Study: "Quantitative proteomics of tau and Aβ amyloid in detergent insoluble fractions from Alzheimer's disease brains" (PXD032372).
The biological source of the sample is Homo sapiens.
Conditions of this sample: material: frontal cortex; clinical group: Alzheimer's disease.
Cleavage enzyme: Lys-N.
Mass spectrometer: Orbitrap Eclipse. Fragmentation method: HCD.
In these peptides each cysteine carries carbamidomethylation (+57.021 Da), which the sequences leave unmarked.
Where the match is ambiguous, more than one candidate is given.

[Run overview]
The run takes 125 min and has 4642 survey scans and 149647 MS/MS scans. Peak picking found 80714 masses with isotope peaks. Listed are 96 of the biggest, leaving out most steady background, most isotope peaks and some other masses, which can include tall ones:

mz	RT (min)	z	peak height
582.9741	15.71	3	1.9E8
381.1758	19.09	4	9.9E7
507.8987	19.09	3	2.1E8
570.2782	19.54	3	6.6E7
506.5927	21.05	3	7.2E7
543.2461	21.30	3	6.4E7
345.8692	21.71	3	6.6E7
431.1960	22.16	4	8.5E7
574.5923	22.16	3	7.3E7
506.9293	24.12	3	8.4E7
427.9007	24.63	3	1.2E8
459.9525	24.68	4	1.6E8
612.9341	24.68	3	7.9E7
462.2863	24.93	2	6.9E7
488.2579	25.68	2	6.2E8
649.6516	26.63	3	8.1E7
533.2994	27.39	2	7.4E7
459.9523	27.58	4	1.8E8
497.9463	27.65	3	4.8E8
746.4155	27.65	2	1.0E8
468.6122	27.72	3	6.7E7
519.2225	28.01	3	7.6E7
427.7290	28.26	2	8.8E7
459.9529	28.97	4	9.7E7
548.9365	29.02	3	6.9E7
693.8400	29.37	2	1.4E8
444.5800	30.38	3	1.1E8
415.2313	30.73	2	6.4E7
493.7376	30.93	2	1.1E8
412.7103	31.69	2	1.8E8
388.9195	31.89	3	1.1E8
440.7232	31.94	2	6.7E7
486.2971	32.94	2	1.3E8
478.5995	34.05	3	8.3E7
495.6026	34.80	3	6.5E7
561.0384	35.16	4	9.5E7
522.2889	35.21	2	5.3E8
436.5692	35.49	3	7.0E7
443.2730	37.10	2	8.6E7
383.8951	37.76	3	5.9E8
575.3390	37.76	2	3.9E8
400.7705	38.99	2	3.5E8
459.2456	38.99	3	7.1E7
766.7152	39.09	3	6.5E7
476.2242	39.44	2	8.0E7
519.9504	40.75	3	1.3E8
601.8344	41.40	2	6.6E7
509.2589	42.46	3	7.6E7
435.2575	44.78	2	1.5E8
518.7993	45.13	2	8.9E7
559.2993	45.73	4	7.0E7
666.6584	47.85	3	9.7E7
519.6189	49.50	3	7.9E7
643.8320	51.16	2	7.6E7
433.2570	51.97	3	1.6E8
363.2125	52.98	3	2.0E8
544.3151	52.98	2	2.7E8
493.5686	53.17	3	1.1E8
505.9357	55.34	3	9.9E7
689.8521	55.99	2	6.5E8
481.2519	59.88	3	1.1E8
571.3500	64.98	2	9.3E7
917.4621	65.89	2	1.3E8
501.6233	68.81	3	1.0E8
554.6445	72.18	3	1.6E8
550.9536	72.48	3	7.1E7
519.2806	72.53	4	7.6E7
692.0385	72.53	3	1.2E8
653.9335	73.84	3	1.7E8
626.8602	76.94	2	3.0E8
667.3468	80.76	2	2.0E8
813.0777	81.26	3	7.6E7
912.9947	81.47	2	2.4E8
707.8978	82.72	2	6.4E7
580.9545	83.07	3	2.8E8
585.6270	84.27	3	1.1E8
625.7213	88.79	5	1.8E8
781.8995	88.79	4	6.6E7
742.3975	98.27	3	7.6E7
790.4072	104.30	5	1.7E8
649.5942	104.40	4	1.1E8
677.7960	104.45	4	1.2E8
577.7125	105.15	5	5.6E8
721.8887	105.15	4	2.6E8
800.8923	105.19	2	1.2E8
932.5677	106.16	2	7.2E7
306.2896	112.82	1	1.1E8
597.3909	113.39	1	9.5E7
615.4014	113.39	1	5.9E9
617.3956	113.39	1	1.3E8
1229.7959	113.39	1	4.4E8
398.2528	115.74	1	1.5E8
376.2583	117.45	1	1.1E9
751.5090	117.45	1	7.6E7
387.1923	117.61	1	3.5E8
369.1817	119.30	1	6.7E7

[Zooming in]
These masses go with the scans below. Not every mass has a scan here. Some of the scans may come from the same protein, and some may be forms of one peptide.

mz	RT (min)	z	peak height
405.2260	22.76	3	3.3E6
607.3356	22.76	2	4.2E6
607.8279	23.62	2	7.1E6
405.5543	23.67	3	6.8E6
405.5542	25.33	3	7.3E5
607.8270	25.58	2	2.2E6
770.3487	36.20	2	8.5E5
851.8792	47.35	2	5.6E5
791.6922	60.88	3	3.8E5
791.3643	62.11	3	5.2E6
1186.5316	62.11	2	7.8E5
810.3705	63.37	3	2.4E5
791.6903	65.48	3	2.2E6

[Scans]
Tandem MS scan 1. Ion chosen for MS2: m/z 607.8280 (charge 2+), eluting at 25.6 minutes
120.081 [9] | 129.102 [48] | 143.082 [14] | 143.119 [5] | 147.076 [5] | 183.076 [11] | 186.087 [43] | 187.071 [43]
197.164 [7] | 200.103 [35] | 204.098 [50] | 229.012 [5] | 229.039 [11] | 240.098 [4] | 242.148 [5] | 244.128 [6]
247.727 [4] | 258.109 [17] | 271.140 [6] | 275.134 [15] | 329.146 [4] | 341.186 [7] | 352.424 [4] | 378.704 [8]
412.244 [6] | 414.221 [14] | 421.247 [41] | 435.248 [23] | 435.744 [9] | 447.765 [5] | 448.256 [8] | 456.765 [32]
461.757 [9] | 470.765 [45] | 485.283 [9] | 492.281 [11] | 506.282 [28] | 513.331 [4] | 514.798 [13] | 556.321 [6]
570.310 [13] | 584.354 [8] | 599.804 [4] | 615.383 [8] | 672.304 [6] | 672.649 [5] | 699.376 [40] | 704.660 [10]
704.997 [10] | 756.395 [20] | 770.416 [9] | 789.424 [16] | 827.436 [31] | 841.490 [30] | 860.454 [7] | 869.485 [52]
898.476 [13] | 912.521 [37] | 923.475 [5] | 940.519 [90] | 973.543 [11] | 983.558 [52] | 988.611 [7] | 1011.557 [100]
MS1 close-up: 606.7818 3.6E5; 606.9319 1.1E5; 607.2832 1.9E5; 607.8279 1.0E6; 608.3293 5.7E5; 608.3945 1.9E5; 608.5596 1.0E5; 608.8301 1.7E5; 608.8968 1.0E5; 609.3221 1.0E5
First choice: KRAEVN[+0.9840]GLAAQG - very high
From: Fructose-bisphosphate aldolase C (ALDOC, P09972)
Assignments:
204.10 y2
275.13 y3
485.28 b4
584.35 b5
699.38 b6
756.40 b7
378.70 b7++
869.49 b8
435.25 b8++
940.52 b9
470.77 b9++
1011.56 b10
506.28 b10++
570.31 b11++
186.09 y2-H2O
187.07 y2-NH3
258.11 y3-NH3
329.15 y4-NH3
341.19 b6-H2O++
461.76 b9-H2O++
841.49 a8
912.52 a9
983.56 a10
143.08 AA internal
200.10 AQ internal
242.15 GLA internal
271.14 AAQ internal

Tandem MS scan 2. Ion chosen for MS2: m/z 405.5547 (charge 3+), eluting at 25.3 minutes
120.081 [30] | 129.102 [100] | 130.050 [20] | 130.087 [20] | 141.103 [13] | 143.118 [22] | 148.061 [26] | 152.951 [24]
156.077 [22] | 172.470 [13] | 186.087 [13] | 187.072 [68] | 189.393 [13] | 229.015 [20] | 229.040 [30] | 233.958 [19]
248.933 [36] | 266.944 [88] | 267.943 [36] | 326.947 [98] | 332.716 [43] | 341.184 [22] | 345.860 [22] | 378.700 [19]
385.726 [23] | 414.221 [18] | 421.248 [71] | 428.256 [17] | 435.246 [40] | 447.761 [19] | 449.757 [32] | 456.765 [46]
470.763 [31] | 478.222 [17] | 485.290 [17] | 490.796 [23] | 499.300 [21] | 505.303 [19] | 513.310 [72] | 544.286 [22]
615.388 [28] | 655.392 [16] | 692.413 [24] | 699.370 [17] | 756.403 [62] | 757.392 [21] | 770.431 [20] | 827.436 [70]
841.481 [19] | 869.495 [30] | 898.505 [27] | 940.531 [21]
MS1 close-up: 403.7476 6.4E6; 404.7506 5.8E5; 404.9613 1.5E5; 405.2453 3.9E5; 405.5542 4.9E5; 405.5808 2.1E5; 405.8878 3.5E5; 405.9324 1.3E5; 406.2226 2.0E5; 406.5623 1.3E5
The same neutral mass as scan 1, in a different charge state and at about the same time. The peaks in common include that scan's b4, b6, b7, b7++, b8, b8++, b9 and b9++.
First choice: KRAEVN[+0.9840]GLAAQG - moderate
From: Fructose-bisphosphate aldolase C (ALDOC, P09972), if the peptide is right
Assignments:
485.29 b4
699.37 b6
756.40 b7
378.70 b7++
869.50 b8
435.25 b8++
940.53 b9
470.76 b9++
186.09 y2-H2O
187.07 y2-NH3
341.18 b6-H2O++

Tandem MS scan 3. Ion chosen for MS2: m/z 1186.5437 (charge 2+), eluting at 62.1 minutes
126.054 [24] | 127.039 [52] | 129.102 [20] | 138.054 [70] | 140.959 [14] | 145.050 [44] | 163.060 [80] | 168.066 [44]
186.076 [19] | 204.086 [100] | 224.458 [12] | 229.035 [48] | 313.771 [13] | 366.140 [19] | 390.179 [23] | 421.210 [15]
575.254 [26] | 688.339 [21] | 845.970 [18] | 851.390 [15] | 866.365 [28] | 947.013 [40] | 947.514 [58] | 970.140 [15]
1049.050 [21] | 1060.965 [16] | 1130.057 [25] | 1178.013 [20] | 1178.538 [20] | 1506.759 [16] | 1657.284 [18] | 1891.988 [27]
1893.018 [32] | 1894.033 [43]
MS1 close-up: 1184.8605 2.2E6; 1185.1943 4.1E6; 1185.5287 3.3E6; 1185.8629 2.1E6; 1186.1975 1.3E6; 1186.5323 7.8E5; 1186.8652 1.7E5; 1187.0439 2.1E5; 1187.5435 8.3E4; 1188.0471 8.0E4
First choice: KYEGSGEDGGAAAQSLYIANHAY - high
From: Fructose-bisphosphate aldolase C (ALDOC, P09972)
Assignments:
390.18 y3
575.25 y5
688.34 y6
851.39 y7
1506.76 y15
421.21 b3
866.37 b8
1178.01 prec-NH3++

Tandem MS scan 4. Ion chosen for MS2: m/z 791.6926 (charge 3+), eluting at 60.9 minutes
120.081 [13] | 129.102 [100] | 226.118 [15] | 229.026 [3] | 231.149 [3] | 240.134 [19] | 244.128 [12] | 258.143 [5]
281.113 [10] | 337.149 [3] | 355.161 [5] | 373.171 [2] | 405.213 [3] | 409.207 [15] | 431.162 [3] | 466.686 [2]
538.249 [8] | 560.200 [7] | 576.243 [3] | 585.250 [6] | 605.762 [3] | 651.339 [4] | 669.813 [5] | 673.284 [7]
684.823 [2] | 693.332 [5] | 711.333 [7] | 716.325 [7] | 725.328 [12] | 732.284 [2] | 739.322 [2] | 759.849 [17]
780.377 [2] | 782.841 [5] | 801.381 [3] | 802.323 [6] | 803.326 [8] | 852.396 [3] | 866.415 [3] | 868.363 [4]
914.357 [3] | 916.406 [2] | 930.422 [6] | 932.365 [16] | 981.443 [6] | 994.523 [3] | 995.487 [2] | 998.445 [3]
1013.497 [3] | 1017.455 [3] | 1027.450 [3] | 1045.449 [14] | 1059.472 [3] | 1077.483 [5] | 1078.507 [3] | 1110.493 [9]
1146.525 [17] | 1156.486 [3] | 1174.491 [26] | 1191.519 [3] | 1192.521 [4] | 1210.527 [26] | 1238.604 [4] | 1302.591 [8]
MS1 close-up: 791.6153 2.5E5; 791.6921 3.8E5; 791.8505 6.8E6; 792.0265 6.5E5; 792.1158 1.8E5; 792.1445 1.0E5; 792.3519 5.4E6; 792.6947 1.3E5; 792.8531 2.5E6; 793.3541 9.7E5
First choice: unknown

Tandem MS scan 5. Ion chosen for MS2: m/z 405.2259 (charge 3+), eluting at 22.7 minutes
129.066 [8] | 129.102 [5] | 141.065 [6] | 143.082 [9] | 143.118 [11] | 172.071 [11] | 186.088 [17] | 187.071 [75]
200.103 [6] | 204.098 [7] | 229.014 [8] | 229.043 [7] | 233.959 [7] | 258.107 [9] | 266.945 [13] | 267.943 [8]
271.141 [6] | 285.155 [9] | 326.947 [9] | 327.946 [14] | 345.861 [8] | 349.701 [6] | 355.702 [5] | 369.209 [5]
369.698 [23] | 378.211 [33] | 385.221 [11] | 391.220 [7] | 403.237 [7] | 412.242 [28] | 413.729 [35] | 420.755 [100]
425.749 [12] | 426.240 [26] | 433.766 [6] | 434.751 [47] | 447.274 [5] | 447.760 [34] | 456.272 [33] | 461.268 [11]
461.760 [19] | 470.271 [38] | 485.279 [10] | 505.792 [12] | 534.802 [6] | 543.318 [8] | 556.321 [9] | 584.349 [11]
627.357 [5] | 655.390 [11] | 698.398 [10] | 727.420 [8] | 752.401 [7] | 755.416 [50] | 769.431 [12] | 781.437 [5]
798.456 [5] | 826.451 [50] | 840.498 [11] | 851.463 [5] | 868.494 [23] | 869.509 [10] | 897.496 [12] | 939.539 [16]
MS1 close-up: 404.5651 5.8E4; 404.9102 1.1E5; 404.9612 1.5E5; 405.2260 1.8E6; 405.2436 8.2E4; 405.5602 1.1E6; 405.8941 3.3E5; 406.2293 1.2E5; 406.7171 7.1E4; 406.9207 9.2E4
Against scan 1, this peptide measures about 0.99 Da lighter. The peaks in common include scan 1's b4, b5 and y2. Moved by the same mass, divided by the ion's charge: scan 1's b6 to 698.40, b7 to 755.42, b7++ to 378.21, b8 to 868.49, b8++ to 434.75.
First choice: KRAEVNGLAAQG - very high
From: Fructose-bisphosphate aldolase C (ALDOC, P09972)
Assignments:
204.10 y2
485.28 b4
584.35 b5
698.40 b6
349.70 b6++
755.42 b7
378.21 b7++
868.49 b8
434.75 b8++
939.54 b9
470.27 b9++
505.79 b10++
186.09 y2-H2O
187.07 y2-NH3
258.11 y3-NH3
369.21 b7-H2O++
369.70 b7-NH3++
851.46 b8-NH3
425.75 b8-H2O++
426.24 b8-NH3++
461.27 b9-H2O++
461.76 b9-NH3++
727.42 a7
143.08 AA internal
172.07 NG internal
200.10 AQ internal
271.14 VNG internal
285.16 NGL internal

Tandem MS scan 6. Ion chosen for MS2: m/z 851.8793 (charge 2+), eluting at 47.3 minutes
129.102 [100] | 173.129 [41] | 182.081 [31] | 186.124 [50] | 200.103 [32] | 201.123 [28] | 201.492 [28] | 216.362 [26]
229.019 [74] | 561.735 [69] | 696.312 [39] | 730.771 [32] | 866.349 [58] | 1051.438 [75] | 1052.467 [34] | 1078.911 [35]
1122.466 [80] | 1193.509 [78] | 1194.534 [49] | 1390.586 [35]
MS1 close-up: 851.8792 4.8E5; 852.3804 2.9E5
First choice: KYEGSGEDGGAAAQSLY - high
From: Fructose-bisphosphate aldolase C (ALDOC, P09972)
Assignments:
182.08 y1
866.35 b8
1051.44 b11
1122.47 b12
561.74 b12++
1193.51 b13
1390.59 b15-H2O
173.13 SL-CO internal
200.10 AQ internal
201.12 SL internal

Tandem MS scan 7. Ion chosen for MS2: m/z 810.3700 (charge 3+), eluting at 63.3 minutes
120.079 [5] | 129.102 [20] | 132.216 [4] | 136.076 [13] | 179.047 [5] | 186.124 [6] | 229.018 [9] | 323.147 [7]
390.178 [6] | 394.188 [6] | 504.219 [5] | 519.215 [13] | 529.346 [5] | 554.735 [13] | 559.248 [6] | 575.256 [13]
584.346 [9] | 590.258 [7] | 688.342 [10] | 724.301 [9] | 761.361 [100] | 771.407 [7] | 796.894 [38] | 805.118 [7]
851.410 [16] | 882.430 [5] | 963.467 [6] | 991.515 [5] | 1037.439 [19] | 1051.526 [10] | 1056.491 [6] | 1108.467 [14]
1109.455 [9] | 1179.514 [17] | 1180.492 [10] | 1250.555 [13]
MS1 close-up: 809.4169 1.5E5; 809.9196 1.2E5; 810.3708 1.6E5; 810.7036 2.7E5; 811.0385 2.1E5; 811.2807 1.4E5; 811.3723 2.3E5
Relative to scan 3, the neutral mass is about 57.02 Da heavier. The peaks in common include scan 3's y3, y5, y6 and y7.
First choice: GKYEGSGEDGGAAAQSLYIANHAY - high
Assignments:
390.18 y3
504.22 y4
575.26 y5
688.34 y6
851.41 y7
1051.53 y9
186.12 b2
1037.44 b11
519.22 b11++
1108.47 b12
554.74 b12++
1179.51 b13
590.26 b13++
1250.56 b14
963.47 b20++
724.30 b16-H2O++
323.15 ANH internal
394.19 ANHA internal
136.08 Imm-Y

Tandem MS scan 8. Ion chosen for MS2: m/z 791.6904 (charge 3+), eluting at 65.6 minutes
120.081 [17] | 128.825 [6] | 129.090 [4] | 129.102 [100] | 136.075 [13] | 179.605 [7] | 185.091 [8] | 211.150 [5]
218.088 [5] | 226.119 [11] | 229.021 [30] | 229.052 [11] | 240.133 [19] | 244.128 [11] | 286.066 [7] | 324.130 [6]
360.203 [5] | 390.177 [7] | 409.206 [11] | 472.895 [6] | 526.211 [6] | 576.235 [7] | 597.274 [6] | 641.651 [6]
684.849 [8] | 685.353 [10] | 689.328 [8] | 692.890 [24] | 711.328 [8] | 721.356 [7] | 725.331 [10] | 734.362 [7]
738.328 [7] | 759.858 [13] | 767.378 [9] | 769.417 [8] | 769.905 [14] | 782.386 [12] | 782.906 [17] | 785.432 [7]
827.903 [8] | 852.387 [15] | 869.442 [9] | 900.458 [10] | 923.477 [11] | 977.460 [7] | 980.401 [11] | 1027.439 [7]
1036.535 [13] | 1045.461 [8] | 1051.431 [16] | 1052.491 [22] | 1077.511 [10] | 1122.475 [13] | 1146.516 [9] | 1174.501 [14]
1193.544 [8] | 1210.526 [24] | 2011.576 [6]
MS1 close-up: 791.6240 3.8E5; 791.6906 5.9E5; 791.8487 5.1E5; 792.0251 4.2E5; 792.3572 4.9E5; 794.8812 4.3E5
Relative to scan 3, this peptide measures about 0.98 Da heavier. Recurring here: that scan's y3. Moved by the same mass: that scan's y5 to 576.24, y6 to 689.33.
First choice: KYEGSGEDGGAAAQSLYIAN[+0.9840]HAY - high
From: Fructose-bisphosphate aldolase C (ALDOC, P09972)
Assignments:
390.18 y3
576.24 y5
689.33 y6
852.39 y7
1052.49 y9
980.40 b10
1051.43 b11
526.21 b11++
1122.48 b12
136.08 Imm-Y

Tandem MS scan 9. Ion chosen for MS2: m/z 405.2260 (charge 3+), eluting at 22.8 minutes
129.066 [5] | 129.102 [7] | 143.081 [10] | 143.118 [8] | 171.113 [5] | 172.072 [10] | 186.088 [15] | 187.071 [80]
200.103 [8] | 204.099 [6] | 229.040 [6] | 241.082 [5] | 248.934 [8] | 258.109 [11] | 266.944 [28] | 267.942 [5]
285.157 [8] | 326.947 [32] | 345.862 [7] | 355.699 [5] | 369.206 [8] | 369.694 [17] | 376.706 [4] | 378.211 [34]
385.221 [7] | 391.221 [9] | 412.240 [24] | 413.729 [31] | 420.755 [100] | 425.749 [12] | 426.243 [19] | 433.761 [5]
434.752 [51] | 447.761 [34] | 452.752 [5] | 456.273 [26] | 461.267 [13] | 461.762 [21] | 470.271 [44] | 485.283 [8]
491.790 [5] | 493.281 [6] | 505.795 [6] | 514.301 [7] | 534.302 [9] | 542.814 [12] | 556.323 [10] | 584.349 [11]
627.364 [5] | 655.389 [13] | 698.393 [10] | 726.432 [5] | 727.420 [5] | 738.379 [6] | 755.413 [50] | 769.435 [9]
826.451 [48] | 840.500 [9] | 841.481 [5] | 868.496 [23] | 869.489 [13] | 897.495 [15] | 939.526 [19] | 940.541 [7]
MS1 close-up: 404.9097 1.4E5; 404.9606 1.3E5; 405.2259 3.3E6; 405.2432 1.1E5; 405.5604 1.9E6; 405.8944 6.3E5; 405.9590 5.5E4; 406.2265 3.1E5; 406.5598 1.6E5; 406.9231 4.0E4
The same precursor as scan 5 and at about the same time. The peaks in common include that scan's b7, b7++, b8, b8++, b9, b9++, b10++ and y2.
First choice: KRAEVNGLAAQG - very high
From: Fructose-bisphosphate aldolase C (ALDOC, P09972)
Assignments:
204.10 y2
485.28 b4
584.35 b5
698.39 b6
755.41 b7
378.21 b7++
868.50 b8
434.75 b8++
939.53 b9
470.27 b9++
505.80 b10++
186.09 y2-H2O
187.07 y2-NH3
258.11 y3-NH3
738.38 b7-NH3
369.21 b7-H2O++
369.69 b7-NH3++
425.75 b8-H2O++
426.24 b8-NH3++
461.27 b9-H2O++
461.76 b9-NH3++
727.42 a7
840.50 a8
143.08 AA internal
143.12 GL-CO internal
171.11 GL internal
172.07 NG internal
200.10 AQ internal
285.16 NGL internal

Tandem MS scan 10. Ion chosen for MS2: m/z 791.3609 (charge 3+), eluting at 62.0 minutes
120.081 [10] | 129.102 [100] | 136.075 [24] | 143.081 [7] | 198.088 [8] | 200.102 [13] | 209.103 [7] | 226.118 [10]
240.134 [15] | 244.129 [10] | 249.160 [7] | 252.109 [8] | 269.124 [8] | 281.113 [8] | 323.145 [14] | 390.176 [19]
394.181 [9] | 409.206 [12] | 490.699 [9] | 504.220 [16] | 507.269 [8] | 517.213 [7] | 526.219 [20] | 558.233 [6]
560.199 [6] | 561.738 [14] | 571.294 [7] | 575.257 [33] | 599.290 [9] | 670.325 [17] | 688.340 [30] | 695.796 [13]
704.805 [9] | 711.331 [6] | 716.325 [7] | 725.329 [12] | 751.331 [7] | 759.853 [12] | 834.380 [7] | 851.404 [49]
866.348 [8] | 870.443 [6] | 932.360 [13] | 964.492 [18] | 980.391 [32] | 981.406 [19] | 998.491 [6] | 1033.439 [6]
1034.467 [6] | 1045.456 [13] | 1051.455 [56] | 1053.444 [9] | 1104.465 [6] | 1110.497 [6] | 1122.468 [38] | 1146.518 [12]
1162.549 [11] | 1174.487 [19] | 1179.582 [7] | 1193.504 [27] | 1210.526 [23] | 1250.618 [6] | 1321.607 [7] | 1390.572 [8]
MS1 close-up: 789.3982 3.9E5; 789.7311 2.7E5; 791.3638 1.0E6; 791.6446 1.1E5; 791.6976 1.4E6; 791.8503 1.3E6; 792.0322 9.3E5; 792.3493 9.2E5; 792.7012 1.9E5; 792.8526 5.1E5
The same neutral mass as scan 3, at another charge and at about the same time. Shared peaks include that scan's b8, y3, y5, y6 and y7.
First choice: KYEGSGEDGGAAAQSLYIANHAY - very high
From: Fructose-bisphosphate aldolase C (ALDOC, P09972)
Assignments:
390.18 y3
504.22 y4
575.26 y5
688.34 y6
851.40 y7
964.49 y8
1179.58 y10
1250.62 y11
751.33 b7
866.35 b8
980.39 b10
490.70 b10++
526.22 b11++
1122.47 b12
561.74 b12++
1193.50 b13
704.81 b15++
558.23 y5-NH3
834.38 y7-NH3
1162.55 y10-NH3
517.21 b11-H2O++
1104.47 b12-H2O
1390.57 b15-H2O
695.80 b15-H2O++
143.08 AA internal
200.10 AQ internal
209.10 HA internal
252.11 NH internal
323.15 ANH internal
394.18 ANHA internal
136.08 Imm-Y

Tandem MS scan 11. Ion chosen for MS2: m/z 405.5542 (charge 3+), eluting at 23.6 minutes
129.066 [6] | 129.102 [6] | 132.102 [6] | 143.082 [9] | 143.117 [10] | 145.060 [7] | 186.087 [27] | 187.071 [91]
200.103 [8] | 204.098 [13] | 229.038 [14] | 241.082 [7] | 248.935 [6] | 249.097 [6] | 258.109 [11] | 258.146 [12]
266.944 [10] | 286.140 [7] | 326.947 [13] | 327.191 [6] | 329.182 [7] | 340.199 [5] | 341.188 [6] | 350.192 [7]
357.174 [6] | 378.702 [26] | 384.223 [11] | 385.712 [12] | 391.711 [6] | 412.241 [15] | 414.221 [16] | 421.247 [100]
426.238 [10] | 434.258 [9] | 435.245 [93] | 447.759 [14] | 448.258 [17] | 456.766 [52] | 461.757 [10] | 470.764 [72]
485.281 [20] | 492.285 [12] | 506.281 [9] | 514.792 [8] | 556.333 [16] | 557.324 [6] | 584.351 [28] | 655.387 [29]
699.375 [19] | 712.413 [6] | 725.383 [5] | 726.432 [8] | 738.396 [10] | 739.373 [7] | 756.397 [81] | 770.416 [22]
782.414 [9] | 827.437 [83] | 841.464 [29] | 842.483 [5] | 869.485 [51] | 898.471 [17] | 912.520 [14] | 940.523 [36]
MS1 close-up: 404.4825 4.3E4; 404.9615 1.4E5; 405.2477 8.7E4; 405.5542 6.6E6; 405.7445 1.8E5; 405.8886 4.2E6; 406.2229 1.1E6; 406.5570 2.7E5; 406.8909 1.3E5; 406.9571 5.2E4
The same neutral mass as scan 1, in a different charge state, but 2 min earlier. The peaks in common include that scan's b7, b7++, b8, b8++, b9, b9++, b10++ and y2.
First choice: KRAEVN[+0.9840]GLAAQG - very high
From: Fructose-bisphosphate aldolase C (ALDOC, P09972)
Assignments:
204.10 y2
485.28 b4
584.35 b5
699.38 b6
350.19 b6++
756.40 b7
378.70 b7++
869.49 b8
435.25 b8++
940.52 b9
470.76 b9++
506.28 b10++
186.09 y2-H2O
187.07 y2-NH3
258.11 y3-NH3
341.19 b6-H2O++
739.37 b7-NH3
426.24 b8-H2O++
461.76 b9-H2O++
912.52 a9
143.08 AA internal
200.10 AQ internal
286.14 N[+0.9840]GL internal
357.17 N[+0.9840]GLA internal
384.22 LAAQ internal

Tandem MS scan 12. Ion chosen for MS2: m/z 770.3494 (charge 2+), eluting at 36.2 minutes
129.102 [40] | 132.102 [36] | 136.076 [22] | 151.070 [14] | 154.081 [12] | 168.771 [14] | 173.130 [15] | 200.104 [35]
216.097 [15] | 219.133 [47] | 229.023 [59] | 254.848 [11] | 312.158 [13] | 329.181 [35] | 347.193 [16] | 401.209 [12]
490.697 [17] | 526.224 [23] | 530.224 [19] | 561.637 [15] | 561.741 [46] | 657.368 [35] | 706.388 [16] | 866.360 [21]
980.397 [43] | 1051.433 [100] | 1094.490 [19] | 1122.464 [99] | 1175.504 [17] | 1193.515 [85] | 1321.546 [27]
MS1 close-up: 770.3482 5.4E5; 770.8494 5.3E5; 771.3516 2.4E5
Against scan 6, the neutral mass is about 163.06 Da lighter. Shared peaks include scan 6's b8, b11, b12, b12++ and b13.
First choice: KYEGSGEDGGAAAQSL - high
From: Fructose-bisphosphate aldolase C (ALDOC, P09972)
Assignments:
132.10 y1
219.13 y2
347.19 y3
866.36 b8
980.40 b10
490.70 b10++
1051.43 b11
526.22 b11++
1122.46 b12
561.74 b12++
1193.52 b13
1321.55 b14
329.18 y3-H2O
401.21 y4-NH3
1175.50 b13-H2O
200.10 AQ internal
216.10 QS internal
136.08 Imm-Y

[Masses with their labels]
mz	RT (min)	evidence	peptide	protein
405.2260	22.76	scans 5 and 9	KRAEVNGLAAQG	ALDOC
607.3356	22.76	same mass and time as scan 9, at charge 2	KRAEVNGLAAQG	ALDOC
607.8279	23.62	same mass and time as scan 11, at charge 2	KRAEVN[+0.9840]GLAAQG	ALDOC
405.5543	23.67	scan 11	KRAEVN[+0.9840]GLAAQG	ALDOC
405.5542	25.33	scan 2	KRAEVN[+0.9840]GLAAQG (uncertain)	ALDOC, if the peptide is right
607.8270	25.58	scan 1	KRAEVN[+0.9840]GLAAQG	ALDOC
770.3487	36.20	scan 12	KYEGSGEDGGAAAQSL	ALDOC
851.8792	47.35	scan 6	KYEGSGEDGGAAAQSLY	ALDOC
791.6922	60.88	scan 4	unknown	-
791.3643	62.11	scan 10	KYEGSGEDGGAAAQSLYIANHAY	ALDOC
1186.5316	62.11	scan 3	KYEGSGEDGGAAAQSLYIANHAY	ALDOC
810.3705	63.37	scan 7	GKYEGSGEDGGAAAQSLYIANHAY	-
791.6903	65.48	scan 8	KYEGSGEDGGAAAQSLYIAN[+0.9840]HAY	ALDOC

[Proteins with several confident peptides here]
- Scans 1, 3, 5, 6, 8, 9, 10, 11 and 12: 4 peptides of Fructose-bisphosphate aldolase C (ALDOC, P09972). These scans cover residues 330-364 of its 364 residues. Scan 2 may belong here too.